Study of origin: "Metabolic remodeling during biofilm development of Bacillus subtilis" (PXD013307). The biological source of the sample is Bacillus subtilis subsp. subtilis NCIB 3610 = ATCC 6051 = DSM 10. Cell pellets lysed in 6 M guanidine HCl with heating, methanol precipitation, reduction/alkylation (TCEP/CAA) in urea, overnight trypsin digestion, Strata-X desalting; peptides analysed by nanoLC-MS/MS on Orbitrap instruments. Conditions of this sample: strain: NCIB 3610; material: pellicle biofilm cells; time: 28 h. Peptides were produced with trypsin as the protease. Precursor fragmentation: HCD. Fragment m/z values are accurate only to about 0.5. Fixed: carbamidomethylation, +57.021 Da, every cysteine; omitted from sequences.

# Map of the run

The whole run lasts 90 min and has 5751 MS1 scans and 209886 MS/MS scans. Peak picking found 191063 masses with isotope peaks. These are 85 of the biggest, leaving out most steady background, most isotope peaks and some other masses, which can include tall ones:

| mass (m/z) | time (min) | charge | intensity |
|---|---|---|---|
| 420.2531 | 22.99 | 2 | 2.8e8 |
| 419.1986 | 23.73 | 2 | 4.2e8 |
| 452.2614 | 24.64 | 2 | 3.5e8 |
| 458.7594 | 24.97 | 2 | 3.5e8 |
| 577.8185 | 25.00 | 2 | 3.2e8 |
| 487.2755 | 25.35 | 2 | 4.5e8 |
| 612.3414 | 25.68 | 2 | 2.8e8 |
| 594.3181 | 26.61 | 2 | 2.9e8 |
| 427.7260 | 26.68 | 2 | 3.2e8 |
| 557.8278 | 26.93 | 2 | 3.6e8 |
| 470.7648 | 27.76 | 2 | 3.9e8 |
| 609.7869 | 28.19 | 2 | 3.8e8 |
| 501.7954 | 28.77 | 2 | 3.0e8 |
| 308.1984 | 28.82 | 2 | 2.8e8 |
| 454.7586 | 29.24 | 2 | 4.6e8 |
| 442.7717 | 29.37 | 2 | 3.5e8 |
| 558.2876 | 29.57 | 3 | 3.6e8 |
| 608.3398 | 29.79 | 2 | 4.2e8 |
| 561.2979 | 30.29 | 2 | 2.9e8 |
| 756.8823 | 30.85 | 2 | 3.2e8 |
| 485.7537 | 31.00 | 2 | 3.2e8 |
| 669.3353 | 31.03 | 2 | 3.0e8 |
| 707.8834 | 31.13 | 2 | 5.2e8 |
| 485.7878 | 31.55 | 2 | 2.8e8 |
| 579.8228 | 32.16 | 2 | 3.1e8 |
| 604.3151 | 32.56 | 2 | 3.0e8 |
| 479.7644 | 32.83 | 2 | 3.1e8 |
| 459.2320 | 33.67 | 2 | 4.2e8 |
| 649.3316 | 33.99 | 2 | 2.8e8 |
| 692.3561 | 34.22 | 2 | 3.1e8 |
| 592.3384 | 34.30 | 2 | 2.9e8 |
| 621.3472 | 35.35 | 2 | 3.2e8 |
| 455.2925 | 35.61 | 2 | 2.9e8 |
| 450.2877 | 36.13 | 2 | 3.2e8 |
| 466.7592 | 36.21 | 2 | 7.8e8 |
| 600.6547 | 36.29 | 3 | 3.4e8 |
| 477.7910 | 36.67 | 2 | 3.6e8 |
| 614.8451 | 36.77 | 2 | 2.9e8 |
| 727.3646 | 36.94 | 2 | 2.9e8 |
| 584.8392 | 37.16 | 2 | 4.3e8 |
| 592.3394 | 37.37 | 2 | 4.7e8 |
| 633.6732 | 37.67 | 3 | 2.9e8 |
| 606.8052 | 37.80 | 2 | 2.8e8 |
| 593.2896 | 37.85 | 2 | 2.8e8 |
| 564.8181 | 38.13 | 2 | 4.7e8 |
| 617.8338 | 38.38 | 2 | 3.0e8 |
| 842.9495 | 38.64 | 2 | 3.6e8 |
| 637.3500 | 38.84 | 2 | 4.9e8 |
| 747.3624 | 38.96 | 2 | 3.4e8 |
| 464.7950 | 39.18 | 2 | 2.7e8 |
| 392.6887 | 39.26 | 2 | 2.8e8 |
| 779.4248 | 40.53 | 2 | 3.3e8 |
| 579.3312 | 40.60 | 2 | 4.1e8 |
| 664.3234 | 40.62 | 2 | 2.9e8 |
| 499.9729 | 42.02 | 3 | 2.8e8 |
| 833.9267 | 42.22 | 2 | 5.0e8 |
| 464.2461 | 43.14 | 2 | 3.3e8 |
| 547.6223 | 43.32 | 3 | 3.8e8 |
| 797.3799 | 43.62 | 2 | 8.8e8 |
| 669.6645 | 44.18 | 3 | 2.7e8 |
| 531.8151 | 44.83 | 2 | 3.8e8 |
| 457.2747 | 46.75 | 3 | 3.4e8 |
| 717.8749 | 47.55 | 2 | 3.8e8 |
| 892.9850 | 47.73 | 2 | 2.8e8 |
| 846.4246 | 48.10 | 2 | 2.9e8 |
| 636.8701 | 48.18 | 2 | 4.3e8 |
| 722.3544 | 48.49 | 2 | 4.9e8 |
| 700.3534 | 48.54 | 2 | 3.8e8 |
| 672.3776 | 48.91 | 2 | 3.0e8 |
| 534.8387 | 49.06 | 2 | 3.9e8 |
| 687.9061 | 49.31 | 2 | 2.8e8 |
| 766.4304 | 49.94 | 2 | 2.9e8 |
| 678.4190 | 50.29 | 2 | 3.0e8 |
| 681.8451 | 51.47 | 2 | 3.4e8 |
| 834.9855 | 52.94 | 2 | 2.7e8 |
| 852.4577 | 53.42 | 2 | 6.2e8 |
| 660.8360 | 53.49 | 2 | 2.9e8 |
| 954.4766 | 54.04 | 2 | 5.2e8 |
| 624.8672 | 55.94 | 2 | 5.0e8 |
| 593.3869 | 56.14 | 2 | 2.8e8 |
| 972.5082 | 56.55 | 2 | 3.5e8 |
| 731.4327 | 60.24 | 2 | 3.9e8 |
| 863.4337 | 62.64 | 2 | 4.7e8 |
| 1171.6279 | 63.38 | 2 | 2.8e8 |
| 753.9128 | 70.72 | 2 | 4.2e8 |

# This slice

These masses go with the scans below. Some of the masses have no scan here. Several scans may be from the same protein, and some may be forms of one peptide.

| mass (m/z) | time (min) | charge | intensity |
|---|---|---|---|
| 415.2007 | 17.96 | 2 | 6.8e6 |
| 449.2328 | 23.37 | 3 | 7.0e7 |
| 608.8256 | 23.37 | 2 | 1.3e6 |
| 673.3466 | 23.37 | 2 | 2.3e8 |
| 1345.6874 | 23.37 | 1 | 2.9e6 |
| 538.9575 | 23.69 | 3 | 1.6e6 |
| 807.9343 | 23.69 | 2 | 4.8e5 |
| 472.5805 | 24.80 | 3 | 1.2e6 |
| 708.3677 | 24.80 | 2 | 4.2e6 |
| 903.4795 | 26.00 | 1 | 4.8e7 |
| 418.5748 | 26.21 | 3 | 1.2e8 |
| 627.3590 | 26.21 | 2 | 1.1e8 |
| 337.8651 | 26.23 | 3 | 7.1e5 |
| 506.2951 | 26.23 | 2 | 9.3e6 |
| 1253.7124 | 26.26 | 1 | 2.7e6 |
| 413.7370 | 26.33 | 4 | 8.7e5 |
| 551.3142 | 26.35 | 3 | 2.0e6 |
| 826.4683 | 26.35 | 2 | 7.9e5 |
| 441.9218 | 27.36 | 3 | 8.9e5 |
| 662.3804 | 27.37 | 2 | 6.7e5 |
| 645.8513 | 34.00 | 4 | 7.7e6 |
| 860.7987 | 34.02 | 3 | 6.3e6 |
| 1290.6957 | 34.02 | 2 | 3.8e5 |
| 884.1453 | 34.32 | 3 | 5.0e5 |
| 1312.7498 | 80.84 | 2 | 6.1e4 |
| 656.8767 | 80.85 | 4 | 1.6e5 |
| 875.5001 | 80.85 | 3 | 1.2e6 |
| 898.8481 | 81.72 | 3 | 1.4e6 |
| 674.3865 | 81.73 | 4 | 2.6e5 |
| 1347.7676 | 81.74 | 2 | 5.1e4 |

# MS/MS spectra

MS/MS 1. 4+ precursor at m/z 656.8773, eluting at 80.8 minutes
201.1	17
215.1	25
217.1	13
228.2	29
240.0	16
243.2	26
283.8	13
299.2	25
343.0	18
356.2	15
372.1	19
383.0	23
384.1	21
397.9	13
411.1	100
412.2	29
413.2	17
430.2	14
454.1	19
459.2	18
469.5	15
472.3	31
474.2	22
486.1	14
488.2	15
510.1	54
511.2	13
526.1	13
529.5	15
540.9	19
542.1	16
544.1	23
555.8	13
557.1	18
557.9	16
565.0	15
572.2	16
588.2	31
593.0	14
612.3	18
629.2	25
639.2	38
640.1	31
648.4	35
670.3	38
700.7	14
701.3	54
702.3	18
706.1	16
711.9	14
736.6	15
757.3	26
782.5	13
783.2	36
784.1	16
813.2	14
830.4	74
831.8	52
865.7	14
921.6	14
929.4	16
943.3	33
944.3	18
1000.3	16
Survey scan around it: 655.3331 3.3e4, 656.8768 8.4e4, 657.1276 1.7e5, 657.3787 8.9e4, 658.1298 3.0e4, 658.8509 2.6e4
Peak identities:
- 299.2: b3
- 472.3: y8(2+)
- 474.2: y4
- 588.2: y5
- 670.3: b6
- 701.3: y6
- 702.3: y6+i
- 706.1: b13(2+)
- 736.6: y13(2+)
- 783.2: b7
- 784.1: b7+i
- 830.4: y7
- 921.6: y17(2+)
- 943.3: y8
- 944.3: y8+i
Ranked matches: {"ALNIEEIIASVKEATVLELNDLVK": 0.99}
Protein: Large ribosomal subunit protein bL12 (rplL, P02394)

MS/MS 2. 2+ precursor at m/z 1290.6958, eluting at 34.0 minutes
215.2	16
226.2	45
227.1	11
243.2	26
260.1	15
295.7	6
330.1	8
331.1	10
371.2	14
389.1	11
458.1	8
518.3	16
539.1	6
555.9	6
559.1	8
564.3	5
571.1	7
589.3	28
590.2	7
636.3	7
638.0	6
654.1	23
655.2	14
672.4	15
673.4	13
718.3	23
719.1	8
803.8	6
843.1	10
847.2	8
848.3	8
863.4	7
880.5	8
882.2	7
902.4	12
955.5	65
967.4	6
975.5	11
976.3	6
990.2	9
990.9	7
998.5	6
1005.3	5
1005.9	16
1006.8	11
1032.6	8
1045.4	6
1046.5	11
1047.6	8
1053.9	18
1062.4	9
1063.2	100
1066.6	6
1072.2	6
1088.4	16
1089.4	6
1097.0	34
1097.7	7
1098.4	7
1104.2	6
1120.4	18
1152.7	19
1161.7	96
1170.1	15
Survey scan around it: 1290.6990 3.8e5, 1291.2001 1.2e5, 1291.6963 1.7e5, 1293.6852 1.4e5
Peak identities:
- 215.2: a2
- 243.2: b2
- 260.1: y2
- 371.2: y3-18
- 389.1: y3
- 518.3: y4
- 571.1: b5
- 589.3: y5
- 590.2: y5+i
- 654.1: b6-18
- 672.4: b6
- 718.3: y6
- 719.1: y6+i
- 847.2: y7
- 880.5: b8-17
- 955.5: y17(2+)
- 975.5: y8
- 1046.5: y9
- 1047.6: y9+i
- 1097.0: b20(2+)
Ranked matches: {"ELVDNTPKPLKEGIAKEEAEELK": 0.99}
Protein: Large ribosomal subunit protein bL12 (rplL, P02394)

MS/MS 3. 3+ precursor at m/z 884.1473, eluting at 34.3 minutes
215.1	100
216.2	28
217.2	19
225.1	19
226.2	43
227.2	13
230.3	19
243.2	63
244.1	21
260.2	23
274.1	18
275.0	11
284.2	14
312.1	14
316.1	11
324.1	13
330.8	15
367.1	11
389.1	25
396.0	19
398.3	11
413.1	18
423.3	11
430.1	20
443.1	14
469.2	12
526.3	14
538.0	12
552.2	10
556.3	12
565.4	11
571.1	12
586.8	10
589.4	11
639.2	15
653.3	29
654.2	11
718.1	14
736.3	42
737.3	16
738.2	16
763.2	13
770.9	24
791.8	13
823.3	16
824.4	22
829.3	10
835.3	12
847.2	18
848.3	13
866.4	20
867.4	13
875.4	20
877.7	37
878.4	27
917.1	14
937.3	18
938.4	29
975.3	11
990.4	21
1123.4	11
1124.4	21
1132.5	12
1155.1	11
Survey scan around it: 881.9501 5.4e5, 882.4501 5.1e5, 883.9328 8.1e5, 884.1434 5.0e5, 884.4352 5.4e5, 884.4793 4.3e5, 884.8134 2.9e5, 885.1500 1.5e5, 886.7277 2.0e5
Peak identities:
- 215.1: a2
- 225.1: b2-18
- 243.2: b2
- 260.2: y2
- 324.1: b3-18
- 389.1: y3
- 589.4: y5
- 653.3: b11(2+)
- 718.1: b12(2+) or y6
- 847.2: y7
- 877.7: y15(2+)
- 878.4: prec-18(3+)
- 990.4: y17(2+)
- 1155.1: y20(2+)
Ranked matches: {"ELVDNTPKPLK(+70.04)EGIAKEEAEELK": 0.50, "ELVDNTPK(+70.04)PLKEGIAKEEAEELK": 0.20, "ELVDNTPKPLKEGIAK(+70.04)EEAEELK": 0.05}
The peaks do not settle the modification site.
Protein: Large ribosomal subunit protein bL12 (rplL, P02394), if the peptide is right

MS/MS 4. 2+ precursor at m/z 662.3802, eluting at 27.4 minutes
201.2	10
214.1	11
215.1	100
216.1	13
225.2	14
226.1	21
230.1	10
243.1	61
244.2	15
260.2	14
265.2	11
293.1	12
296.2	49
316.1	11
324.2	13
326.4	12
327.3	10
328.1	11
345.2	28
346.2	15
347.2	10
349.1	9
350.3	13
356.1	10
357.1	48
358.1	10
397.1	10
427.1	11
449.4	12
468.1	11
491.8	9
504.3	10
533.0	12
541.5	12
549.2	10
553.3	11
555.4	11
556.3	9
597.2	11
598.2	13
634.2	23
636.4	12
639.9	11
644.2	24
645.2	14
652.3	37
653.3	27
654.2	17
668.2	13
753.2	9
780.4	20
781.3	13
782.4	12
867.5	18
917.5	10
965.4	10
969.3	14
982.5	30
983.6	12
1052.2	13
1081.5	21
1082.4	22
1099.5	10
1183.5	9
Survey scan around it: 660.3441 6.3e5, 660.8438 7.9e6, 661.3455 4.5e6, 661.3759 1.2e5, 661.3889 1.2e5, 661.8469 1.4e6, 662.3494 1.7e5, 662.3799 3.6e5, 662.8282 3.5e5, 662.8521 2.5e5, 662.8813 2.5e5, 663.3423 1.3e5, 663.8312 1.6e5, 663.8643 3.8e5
Peak identities:
- 215.1: a2
- 225.2: b2-18
- 243.1: b2
- 260.2: y2
- 324.2: b3-18
- 357.1: y3
- 358.1: y3+i
- 491.8: y8(2+)
- 541.5: y9(2+)
- 553.3: b5-18
- 555.4: y4
- 652.3: y5
- 867.5: y7
- 982.5: y8
- 983.6: y8+i
- 1081.5: y9
Ranked matches: {"ELVDNTPK(+70.04)PLK": 0.85}
Protein: Large ribosomal subunit protein bL12 (rplL, P02394)

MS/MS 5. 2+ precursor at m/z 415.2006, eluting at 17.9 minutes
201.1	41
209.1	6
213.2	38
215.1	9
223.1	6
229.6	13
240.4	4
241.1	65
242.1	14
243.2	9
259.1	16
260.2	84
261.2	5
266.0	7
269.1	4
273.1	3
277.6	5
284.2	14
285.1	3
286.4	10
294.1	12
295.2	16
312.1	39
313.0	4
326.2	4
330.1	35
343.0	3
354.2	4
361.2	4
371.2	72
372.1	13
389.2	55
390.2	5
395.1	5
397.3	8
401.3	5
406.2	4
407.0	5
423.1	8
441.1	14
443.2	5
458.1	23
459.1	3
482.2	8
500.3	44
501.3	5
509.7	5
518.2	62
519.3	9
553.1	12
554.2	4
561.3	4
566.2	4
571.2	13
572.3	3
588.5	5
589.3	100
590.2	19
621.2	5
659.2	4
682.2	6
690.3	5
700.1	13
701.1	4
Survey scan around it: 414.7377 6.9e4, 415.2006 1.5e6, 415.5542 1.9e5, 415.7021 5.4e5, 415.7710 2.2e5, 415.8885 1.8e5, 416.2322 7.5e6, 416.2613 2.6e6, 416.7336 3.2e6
Against scan 2, the neutral mass is about 1750.99 Da lighter. Shared peaks include scan 2's y2, y3, y4 and y5.
Peak identities:
- 213.2: a2
- 223.1: b2-18
- 241.1: b2
- 260.2: y2
- 284.2: a3
- 294.1: b3-18
- 295.2: y5(2+)
- 312.1: b3
- 389.2: y3
- 390.2: y3+i
- 423.1: b4-18
- 441.1: b4
- 518.2: y4
- 519.3: y4+i
- 589.3: y5
- 590.2: y5+i
- 682.2: y6-18
Ranked matches: {"EE(-18.01)AEELK": 0.55, "E(-18.01)EAEELK": 0.15, "EEAE(-18.01)ELK": 0.15}
The peaks do not settle the modification site.
Protein: Large ribosomal subunit protein bL12 (rplL, P02394)

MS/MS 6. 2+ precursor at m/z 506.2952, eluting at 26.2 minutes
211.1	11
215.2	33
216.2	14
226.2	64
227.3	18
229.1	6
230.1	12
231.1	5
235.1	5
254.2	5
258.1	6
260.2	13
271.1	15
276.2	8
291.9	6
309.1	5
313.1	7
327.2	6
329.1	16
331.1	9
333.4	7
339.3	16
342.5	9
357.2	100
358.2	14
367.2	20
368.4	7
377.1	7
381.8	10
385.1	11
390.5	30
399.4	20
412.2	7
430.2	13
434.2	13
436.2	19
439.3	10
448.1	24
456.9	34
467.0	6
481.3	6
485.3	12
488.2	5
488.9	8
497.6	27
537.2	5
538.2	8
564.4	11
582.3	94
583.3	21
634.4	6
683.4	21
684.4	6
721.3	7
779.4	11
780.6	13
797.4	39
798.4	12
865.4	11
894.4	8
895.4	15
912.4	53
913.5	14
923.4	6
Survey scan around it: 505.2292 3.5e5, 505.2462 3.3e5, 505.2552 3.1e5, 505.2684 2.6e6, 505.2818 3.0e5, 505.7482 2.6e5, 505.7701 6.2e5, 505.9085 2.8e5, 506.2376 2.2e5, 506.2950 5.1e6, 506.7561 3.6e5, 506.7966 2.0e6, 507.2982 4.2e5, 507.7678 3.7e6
Peak identities:
- 215.2: b2
- 260.2: y2
- 329.1: b3
- 339.3: y3-18
- 357.2: y3
- 358.2: y3+i
- 399.4: y7(2+)
- 412.2: b4-18
- 430.2: b4
- 456.9: y8(2+)
- 485.3: y4
- 564.4: y5-18
- 582.3: y5
- 583.3: y5+i
- 683.4: y6
- 684.4: y6+i
- 797.4: y7
- 798.4: y7+i
- 865.4: b8
- 894.4: y8-18
- 912.4: y8
- 913.5: y8+i
Ranked matches: {"VDNTPKPLK": 0.99}
Protein: Large ribosomal subunit protein bL12 (rplL, P02394)

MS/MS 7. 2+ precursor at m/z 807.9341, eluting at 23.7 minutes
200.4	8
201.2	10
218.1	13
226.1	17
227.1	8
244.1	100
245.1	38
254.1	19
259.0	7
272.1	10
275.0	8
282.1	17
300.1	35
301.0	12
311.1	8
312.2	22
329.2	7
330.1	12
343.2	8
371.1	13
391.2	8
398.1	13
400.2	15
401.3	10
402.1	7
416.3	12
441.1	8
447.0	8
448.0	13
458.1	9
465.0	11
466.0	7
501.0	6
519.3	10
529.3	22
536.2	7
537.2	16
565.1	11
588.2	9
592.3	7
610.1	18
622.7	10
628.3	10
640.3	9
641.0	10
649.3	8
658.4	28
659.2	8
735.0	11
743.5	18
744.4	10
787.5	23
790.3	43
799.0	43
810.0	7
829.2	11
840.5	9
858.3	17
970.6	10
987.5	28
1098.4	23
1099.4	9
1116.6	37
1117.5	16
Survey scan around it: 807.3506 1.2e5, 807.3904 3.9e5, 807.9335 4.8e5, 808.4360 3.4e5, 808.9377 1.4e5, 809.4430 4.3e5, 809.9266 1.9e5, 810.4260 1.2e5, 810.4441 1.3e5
Peak identities:
- 218.1: y2
- 272.1: a3
- 282.1: b3-18
- 300.1: b3
- 343.2: a4
- 371.1: b4
- 398.1: y3-18
- 416.3: y3
- 529.3: y4
- 628.3: b6
- 658.4: y5
- 659.2: y5+i
- 743.5: y13(2+)
- 787.5: y6
- 799.0: prec-18(2+)
- 840.5: y7-18
- 987.5: y8
- 1116.6: y9
- 1117.5: y9+i
Ranked matches: {"EGIAKEEAEELK(+70.04)AK": 0.90}
Protein: Large ribosomal subunit protein bL12 (rplL, P02394)

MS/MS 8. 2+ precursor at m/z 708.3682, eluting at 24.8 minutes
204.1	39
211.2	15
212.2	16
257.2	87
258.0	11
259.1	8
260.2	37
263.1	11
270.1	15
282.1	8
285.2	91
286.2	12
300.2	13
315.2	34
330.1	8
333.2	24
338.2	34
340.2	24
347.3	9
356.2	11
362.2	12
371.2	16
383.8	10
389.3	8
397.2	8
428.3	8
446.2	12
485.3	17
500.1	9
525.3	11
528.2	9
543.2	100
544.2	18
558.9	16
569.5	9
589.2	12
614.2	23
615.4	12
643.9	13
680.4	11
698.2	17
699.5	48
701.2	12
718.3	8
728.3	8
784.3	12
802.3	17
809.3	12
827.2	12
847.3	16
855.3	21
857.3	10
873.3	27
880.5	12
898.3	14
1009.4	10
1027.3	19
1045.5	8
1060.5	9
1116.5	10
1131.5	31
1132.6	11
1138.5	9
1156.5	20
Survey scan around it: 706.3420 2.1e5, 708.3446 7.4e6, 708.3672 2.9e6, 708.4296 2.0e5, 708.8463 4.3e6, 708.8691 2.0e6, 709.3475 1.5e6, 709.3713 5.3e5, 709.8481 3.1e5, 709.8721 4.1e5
Against scan 7, the neutral mass is about 199.13 Da lighter. The peaks in common include scan 7's b3 and b4. Moved by the same mass, divided by the ion's charge: scan 7's y13(2+) to 643.9 (y11(2+) here).
Peak identities:
- 260.2: y2
- 282.1: b3-18
- 300.2: b3
- 371.2: b4
- 389.3: y3
- 558.9: y9(2+)
- 589.2: y5
- 643.9: y11(2+)
- 680.4: b6-18
- 698.2: b6
- 699.5: prec-18(2+)
- 701.2: y6-17
- 718.3: y6
- 809.3: b7-18
- 827.2: b7
- 847.3: y7
- 880.5: b8-18
- 898.3: b8
- 1009.4: b9-18
- 1027.3: b9
- 1045.5: y8
- 1116.5: y9
- 1138.5: b10-18
- 1156.5: b10
Ranked matches: {"EGIAK(+70.04)EEAEELK": 0.90}
Protein: Large ribosomal subunit protein bL12 (rplL, P02394)

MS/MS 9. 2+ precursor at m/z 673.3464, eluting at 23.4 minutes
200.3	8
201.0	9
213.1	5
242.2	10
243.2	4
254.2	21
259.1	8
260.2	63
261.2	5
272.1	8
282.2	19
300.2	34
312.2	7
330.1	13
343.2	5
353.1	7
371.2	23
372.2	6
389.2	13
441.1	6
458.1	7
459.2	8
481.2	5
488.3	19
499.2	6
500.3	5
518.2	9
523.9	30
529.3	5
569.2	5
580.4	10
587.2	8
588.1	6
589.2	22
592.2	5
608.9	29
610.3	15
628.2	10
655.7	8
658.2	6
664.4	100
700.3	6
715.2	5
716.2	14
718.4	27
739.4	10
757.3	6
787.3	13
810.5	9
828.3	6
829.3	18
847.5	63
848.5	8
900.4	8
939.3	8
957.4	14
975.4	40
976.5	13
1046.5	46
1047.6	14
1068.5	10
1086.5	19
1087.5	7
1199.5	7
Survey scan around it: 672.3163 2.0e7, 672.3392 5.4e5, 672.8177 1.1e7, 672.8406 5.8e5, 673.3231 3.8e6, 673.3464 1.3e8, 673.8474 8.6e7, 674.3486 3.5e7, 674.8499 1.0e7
Against scan 8, the neutral mass is about 70.04 Da lighter. The peaks in common include that scan's b3, b4, y2, y3, y5, y6 and y7. Shifted by that mass: scan 8's b6 to 628.2, b7 to 757.3, b8 to 828.3, b9 to 957.4, b10 to 1086.5.
Peak identities:
- 242.2: y2-18
- 260.2: y2
- 272.1: a3
- 282.2: b3-18
- 300.2: b3
- 343.2: a4
- 353.1: b4-18
- 371.2: b4
- 389.2: y3
- 481.2: b5-18
- 488.3: y8(2+)
- 499.2: b5
- 518.2: y4
- 523.9: y9(2+)
- 580.4: y10(2+)
- 589.2: y5
- 608.9: y11(2+)
- 610.3: b6-18
- 628.2: b6
- 664.4: prec-18(2+)
- 700.3: y6-18
- 718.4: y6
- 757.3: b7
- 828.3: b8
- 829.3: y7-18
- 847.5: y7
- 848.5: y7+i
- 939.3: b9-18
- 957.4: b9
- 975.4: y8
- 976.5: y8+i
- 1046.5: y9
- 1047.6: y9+i
- 1068.5: b10-18
- 1086.5: b10
- 1087.5: b10+i
Ranked matches: {"EGIAKEEAEELK": 0.99}
Protein: Large ribosomal subunit protein bL12 (rplL, P02394)

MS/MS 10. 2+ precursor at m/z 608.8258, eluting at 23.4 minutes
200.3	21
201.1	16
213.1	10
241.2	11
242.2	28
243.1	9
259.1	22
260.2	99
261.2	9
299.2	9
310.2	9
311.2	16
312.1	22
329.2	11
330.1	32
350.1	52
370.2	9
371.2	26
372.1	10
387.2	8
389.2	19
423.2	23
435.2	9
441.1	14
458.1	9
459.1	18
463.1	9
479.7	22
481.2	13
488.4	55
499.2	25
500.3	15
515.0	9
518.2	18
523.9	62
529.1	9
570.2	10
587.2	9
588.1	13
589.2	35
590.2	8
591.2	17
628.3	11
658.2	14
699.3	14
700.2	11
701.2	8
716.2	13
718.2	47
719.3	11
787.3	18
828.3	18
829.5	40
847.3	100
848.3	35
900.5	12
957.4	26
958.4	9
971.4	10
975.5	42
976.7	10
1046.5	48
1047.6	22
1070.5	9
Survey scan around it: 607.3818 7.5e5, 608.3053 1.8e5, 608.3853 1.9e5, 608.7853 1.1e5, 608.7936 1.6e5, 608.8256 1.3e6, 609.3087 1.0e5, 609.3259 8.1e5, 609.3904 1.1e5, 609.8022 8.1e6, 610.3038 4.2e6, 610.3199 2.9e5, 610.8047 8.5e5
Relative to scan 9, the neutral mass is about 129.04 Da lighter. The two peak together, so the shorter may have broken off the longer in the ion source. Shared peaks include that scan's y4, y5, y6, y7, y8, y8(2+), y9 and y9(2+). Moved by the same mass: scan 9's b5 to 370.2 (b4 here), b6 to 499.2 (b5 here), b7 to 628.3 (b6 here), b8 to 699.3 (b7 here), b9 to 828.3 (b8 here).
Peak identities:
- 242.2: b3 or y2-18
- 260.2: y2
- 350.1: b7(2+)
- 370.2: b4
- 371.2: y3-18
- 389.2: y3
- 481.2: b5-18
- 488.4: y8(2+)
- 499.2: b5
- 518.2: y4
- 523.9: y9(2+)
- 589.2: y5
- 590.2: y5+i
- 628.3: b6
- 699.3: b7
- 718.2: y6
- 719.3: y6+i
- 828.3: b8
- 847.3: y7
- 848.3: y7+i
- 957.4: b9
- 958.4: b9+i
- 975.5: y8
- 976.7: y8+i
- 1046.5: y9
- 1047.6: y9+i
- 1070.5: b10
Ranked matches: {"GIAKEEAEELK": 0.99}
Protein: Large ribosomal subunit protein bL12 (rplL, P02394)

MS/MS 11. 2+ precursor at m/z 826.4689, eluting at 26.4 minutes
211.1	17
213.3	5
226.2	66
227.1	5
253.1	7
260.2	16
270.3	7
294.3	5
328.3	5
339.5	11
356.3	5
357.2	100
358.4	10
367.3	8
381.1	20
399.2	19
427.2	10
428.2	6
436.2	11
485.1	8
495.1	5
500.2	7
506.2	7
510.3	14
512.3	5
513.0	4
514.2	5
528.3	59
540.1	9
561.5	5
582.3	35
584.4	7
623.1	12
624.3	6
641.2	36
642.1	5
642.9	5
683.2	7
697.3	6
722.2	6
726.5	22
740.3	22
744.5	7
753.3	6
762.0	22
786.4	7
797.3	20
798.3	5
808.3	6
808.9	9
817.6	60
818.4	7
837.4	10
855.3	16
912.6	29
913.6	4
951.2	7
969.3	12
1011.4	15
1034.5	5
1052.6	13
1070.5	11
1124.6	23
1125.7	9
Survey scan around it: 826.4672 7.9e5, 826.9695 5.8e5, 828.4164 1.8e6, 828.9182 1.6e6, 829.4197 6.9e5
Compared with scan 6, this peptide measures about 640.35 Da heavier. Recurring here: that scan's y2, y3, y5, y6, y7 and y8. Moved by the same mass: scan 6's b2 to 855.3 (b7 here), b3 to 969.3 (b8 here), b4 to 1070.5 (b9 here).
Peak identities:
- 260.2: y2
- 357.2: y3
- 358.4: y3+i
- 381.1: b3-18
- 399.2: b3
- 485.1: y4 or b8(2+)
- 500.2: a4
- 510.3: b4-18
- 528.3: b4
- 582.3: y5
- 623.1: b5-18
- 641.2: b5
- 642.1: b5+i
- 683.2: y6
- 722.2: b6-18
- 726.5: y12(2+)
- 740.3: b6
- 762.0: y13(2+)
- 797.3: y7
- 798.3: y7+i
- 817.6: prec-18(2+)
- 837.4: b7-18
- 855.3: b7
- 912.6: y8
- 913.6: y8+i
- 969.3: b8
- 1011.4: y9
- 1070.5: b9
- 1124.6: y10
- 1125.7: y10+i
Ranked matches: {"EAK(+70.04)ELVDNTPKPLK": 0.65}
Protein: Large ribosomal subunit protein bL12 (rplL, P02394), if the peptide is right

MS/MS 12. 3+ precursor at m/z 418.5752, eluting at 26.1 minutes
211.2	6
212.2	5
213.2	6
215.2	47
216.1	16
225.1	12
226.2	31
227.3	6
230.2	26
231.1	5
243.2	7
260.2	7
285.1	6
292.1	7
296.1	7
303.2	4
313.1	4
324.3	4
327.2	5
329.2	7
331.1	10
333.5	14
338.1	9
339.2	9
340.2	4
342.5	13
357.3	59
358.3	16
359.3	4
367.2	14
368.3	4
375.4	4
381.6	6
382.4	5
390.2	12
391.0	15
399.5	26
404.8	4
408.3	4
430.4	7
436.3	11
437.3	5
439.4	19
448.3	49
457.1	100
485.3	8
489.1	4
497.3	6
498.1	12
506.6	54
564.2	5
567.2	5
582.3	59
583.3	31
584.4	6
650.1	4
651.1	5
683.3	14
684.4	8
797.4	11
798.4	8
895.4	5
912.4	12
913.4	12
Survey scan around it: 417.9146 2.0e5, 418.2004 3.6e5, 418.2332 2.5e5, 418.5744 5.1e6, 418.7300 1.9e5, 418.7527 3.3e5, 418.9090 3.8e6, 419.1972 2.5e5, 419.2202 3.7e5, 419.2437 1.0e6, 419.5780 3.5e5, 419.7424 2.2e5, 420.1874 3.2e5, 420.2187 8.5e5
Compared with scan 4, this peptide measures about 70.04 Da lighter. The peaks in common include that scan's y2 and y3. Shifted by that mass, divided by the ion's charge: scan 4's y4 to 485.3, y5 to 582.3, y7 to 797.4, y8 to 912.4, y9(2+) to 506.6.
Peak identities:
- 215.2: a2
- 260.2: y2
- 338.1: y9(3+)
- 339.2: y3-18
- 342.5: y6(2+)
- 357.3: y3
- 358.3: y3+i
- 390.2: y7-18(2+)
- 399.5: y7(2+)
- 457.1: b4 or y8(2+)
- 485.3: y4
- 498.1: b9(2+)
- 506.6: y9(2+)
- 582.3: y5
- 683.3: y6
- 797.4: y7
- 895.4: y8-17
- 912.4: y8
Ranked matches: {"ELVDNTPKPLK": 0.99}
Protein: Large ribosomal subunit protein bL12 (rplL, P02394)

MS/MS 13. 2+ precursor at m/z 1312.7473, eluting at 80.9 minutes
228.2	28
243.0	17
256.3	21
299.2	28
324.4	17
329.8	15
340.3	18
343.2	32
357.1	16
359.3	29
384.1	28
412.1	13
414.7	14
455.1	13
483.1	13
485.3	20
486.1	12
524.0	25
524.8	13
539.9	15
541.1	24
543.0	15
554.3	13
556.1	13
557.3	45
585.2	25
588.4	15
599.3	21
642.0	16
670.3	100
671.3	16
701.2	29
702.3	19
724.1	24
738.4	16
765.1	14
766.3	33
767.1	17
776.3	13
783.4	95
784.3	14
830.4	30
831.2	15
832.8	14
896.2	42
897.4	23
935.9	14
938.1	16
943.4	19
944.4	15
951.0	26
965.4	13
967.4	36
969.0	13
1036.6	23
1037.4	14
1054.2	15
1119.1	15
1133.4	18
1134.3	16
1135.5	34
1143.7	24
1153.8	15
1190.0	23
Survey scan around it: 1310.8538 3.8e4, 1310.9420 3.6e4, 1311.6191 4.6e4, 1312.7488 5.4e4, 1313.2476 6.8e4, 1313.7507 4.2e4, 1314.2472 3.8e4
The same neutral mass as scan 1, in a different charge state and at about the same time. The peaks in common include scan 1's b3, b6, b7, y5, y6, y7 and y8.
Peak identities:
- 299.2: b3
- 359.3: y3
- 384.1: a4
- 412.1: b4
- 541.1: b5
- 588.4: y5
- 670.3: b6
- 671.3: b6+i
- 701.2: y6
- 766.3: b7-17
- 767.1: b7-17+i
- 783.4: b7
- 784.3: b7+i
- 830.4: y7
- 831.2: y7+i
- 896.2: b8
- 897.4: b8+i
- 943.4: y8
- 967.4: b9
- 1036.6: b10-18
- 1135.5: b11-18
- 1143.7: y10
Ranked matches: {"ALNIEEIIASVKEATVLELNDLVK": 0.99}
Protein: Large ribosomal subunit protein bL12 (rplL, P02394)

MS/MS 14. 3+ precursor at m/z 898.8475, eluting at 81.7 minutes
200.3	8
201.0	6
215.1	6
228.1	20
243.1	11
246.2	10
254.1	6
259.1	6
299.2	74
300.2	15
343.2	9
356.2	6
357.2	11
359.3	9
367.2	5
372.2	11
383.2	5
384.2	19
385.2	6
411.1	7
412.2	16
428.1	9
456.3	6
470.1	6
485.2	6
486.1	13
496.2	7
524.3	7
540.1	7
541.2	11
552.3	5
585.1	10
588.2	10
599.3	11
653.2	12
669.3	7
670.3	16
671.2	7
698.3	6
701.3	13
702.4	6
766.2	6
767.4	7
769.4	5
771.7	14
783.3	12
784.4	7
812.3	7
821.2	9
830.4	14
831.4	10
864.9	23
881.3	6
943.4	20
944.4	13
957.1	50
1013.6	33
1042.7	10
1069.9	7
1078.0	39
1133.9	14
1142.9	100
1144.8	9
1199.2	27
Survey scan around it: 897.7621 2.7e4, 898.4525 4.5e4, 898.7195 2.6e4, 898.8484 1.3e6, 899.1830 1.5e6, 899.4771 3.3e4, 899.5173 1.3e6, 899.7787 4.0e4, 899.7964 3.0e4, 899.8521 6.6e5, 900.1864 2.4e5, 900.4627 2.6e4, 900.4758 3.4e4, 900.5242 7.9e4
Relative to scan 1, the neutral mass is about 70.04 Da heavier. The peaks in common include that scan's b3, b6, b7, y5, y6, y7 and y8. Shifted by that mass, divided by the ion's charge: that scan's y13(2+) to 771.7.
Peak identities:
- 228.1: y2-18
- 246.2: y2
- 299.2: b3
- 359.3: y3
- 384.2: a4
- 412.2: b4
- 456.3: y4-18
- 541.2: b5
- 588.2: y5
- 653.2: b6-17
- 670.3: b6
- 671.2: b6+i
- 701.3: y6
- 702.4: y6+i
- 767.4: b14-18(2+)
- 771.7: y13(2+)
- 783.3: b7
- 784.4: b7+i
- 821.2: y14(2+)
- 830.4: y7
- 831.4: y7+i
- 864.9: y15(2+)
- 943.4: y8
- 944.4: y8+i
- 1013.6: y18(2+)
- 1078.0: y19(2+)
- 1199.2: y21(2+)
Ranked matches: {"ALNIEEIIASVK(+70.04)EATVLELNDLVK": 0.70}
Protein: Large ribosomal subunit protein bL12 (rplL, P02394), if the peptide is right

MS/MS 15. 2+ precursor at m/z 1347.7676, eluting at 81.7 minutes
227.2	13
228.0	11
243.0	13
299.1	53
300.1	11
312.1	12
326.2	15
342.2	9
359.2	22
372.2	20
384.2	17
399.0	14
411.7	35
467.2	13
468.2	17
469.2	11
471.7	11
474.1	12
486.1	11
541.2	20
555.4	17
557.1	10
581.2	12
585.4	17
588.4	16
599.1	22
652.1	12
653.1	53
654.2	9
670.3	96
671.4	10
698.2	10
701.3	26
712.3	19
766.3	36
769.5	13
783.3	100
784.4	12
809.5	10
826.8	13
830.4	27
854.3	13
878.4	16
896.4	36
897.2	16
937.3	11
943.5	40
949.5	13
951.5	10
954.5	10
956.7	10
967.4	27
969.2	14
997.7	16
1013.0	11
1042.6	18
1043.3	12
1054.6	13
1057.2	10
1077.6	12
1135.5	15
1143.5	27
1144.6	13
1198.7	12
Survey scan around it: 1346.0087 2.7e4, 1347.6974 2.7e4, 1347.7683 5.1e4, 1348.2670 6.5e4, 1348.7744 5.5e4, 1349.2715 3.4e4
Compared with scan 1, the neutral mass is about 70.04 Da heavier. The peaks in common include scan 1's b3, b6, b7, y4, y6, y7 and y8. Moved by the same mass, divided by the ion's charge: that scan's y17(2+) to 956.7.
Peak identities:
- 299.1: b3
- 342.2: y3-17
- 359.2: y3
- 384.2: a4
- 474.1: y4
- 541.2: b5
- 653.1: b6-17
- 654.2: b6-17+i
- 670.3: b6
- 671.4: b6+i
- 701.3: y6
- 766.3: b7-17
- 783.3: b7
- 784.4: b7+i
- 830.4: y7
- 878.4: b8-18
- 896.4: b8
- 943.5: y8
- 949.5: b9-18
- 956.7: y17(2+)
- 967.4: b9
- 1013.0: y18(2+)
- 1042.6: y9
- 1054.6: b10
- 1077.6: y19(2+)
- 1135.5: b11-18
- 1143.5: y10
- 1144.6: y10+i
- 1198.7: y21(2+)
Ranked matches: {"ALNIEEIIASVK(+70.04)EATVLELNDLVK": 0.80}
Protein: Large ribosomal subunit protein bL12 (rplL, P02394), if the peptide is right

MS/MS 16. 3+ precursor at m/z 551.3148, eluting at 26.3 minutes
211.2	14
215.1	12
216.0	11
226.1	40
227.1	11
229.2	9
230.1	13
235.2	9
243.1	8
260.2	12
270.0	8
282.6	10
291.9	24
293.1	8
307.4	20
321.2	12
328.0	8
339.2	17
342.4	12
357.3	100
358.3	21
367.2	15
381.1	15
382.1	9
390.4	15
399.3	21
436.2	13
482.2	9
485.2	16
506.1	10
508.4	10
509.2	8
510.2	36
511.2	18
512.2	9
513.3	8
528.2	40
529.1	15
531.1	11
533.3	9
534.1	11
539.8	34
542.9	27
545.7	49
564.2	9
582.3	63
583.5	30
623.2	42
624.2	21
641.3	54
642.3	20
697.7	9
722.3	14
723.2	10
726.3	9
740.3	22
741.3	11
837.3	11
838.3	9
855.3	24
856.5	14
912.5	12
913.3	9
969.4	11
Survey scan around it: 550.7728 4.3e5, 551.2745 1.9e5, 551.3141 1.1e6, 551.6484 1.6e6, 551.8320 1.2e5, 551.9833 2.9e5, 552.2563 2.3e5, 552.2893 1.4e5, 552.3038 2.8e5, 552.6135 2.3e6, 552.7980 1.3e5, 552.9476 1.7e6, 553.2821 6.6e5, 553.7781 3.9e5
Relative to scan 12, this peptide measures about 398.22 Da heavier. The peaks in common include scan 12's y2, y3, y5, y8 and y9(2+).
Peak identities:
- 260.2: y2
- 321.2: b5(2+)
- 357.3: y3
- 358.3: y3+i
- 381.1: b3-18
- 399.3: y7(2+) or b3
- 485.2: y4 or b8(2+)
- 506.1: y9(2+)
- 510.2: b4-18
- 528.2: b4
- 529.1: b4+i
- 582.3: y5
- 623.2: b5-18
- 641.3: b5
- 642.3: b5+i
- 726.3: y12(2+)
- 740.3: b6
- 741.3: b6+i
- 837.3: b7-18
- 855.3: b7
- 856.5: b7+i
- 912.5: y8
- 913.3: y8+i
- 969.4: b8
Ranked matches: {"EAK(+70.04)ELVDNTPKPLK": 0.90}
Protein: Large ribosomal subunit protein bL12 (rplL, P02394)

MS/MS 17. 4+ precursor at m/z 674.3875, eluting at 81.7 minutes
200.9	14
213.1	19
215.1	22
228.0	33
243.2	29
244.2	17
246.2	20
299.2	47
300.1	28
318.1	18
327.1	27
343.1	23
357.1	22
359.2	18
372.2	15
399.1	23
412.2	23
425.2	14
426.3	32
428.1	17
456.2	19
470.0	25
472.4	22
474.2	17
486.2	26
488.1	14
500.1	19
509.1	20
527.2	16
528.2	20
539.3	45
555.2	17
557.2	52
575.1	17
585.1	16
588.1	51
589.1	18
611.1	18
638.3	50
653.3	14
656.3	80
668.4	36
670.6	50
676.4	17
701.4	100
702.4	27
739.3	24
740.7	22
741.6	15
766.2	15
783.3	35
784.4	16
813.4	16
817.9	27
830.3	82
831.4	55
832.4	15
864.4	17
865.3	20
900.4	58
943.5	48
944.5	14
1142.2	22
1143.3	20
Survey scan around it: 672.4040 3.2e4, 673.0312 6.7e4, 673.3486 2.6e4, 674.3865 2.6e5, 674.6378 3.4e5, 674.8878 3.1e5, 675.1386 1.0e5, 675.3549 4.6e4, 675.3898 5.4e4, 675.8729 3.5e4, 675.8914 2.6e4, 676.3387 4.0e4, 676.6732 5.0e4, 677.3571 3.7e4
Against scan 1, the neutral mass is about 70.04 Da heavier. Recurring here: that scan's b3, b7, y4, y5, y6, y7, y8 and y8(2+).
Peak identities:
- 228.0: y2-18
- 246.2: y2
- 299.2: b3
- 359.2: y3
- 412.2: b4
- 456.2: y4-18
- 472.4: y8(2+)
- 474.2: y4
- 588.1: y5
- 589.1: y5+i
- 638.3: y17(3+)
- 653.3: b6-17
- 676.4: b12(2+)
- 701.4: y6
- 702.4: y6+i
- 783.3: b7
- 784.4: b7+i
- 813.4: y7-17
- 817.9: b15-18(2+)
- 830.3: y7
- 831.4: y7+i
- 864.4: y15(2+)
- 900.4: y16(2+)
- 943.5: y8
- 944.5: y8+i
- 1142.2: y20(2+)
Ranked matches: {"ALNIEEIIASVK(+70.04)EATVLELNDLVK": 0.55}
Protein: Large ribosomal subunit protein bL12 (rplL, P02394), if the peptide is right

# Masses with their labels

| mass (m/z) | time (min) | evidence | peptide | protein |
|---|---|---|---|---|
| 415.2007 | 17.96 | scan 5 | EE(-18.01)AEELK (site uncertain) | rplL |
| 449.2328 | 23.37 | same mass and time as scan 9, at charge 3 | EGIAKEEAEELK | rplL |
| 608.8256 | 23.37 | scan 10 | GIAKEEAEELK | rplL |
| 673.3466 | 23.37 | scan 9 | EGIAKEEAEELK | rplL |
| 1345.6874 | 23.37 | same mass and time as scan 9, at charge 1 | EGIAKEEAEELK | rplL |
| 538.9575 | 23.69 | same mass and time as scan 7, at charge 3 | EGIAKEEAEELK(+70.04)AK | rplL |
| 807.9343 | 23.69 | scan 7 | EGIAKEEAEELK(+70.04)AK | rplL |
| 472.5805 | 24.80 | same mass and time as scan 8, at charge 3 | EGIAK(+70.04)EEAEELK | rplL |
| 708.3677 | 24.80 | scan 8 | EGIAK(+70.04)EEAEELK | rplL |
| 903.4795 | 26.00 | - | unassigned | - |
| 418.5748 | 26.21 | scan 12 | ELVDNTPKPLK | rplL |
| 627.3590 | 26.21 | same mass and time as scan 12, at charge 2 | ELVDNTPKPLK | rplL |
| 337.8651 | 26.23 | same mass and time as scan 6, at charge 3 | VDNTPKPLK | rplL |
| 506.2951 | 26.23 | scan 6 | VDNTPKPLK | rplL |
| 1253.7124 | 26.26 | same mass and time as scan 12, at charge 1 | ELVDNTPKPLK | rplL |
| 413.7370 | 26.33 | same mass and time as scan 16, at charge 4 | EAK(+70.04)ELVDNTPKPLK | rplL |
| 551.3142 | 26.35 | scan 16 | EAK(+70.04)ELVDNTPKPLK | rplL |
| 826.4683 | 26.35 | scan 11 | EAK(+70.04)ELVDNTPKPLK (uncertain) | rplL, if the peptide is right |
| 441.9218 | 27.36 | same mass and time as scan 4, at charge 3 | ELVDNTPK(+70.04)PLK | rplL |
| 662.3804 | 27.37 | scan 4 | ELVDNTPK(+70.04)PLK | rplL |
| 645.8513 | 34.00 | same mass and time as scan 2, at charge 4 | ELVDNTPKPLKEGIAKEEAEELK | rplL |
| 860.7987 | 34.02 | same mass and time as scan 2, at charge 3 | ELVDNTPKPLKEGIAKEEAEELK | rplL |
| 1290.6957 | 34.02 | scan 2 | ELVDNTPKPLKEGIAKEEAEELK | rplL |
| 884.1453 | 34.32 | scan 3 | ELVDNTPKPLK(+70.04)EGIAKEEAEELK (only a guess) | rplL, if the peptide is right |
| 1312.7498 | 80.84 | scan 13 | ALNIEEIIASVKEATVLELNDLVK | rplL |
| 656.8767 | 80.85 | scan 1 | ALNIEEIIASVKEATVLELNDLVK | rplL |
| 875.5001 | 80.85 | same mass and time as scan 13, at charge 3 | ALNIEEIIASVKEATVLELNDLVK | rplL |
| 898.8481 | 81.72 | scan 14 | ALNIEEIIASVK(+70.04)EATVLELNDLVK (uncertain) | rplL, if the peptide is right |
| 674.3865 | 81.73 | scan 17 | ALNIEEIIASVK(+70.04)EATVLELNDLVK (uncertain) | rplL, if the peptide is right |
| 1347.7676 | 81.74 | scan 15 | ALNIEEIIASVK(+70.04)EATVLELNDLVK (uncertain) | rplL, if the peptide is right |

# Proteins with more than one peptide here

- Scans 1, 2, 4, 5, 6, 7, 8, 9, 10, 12, 13 and 16: 9 peptides of Large ribosomal subunit protein bL12 (rplL, P02394). These scans cover residues 2-25 and 85-112 of its 123 residues. Scans 3, 11, 14, 15 and 17 may belong here too.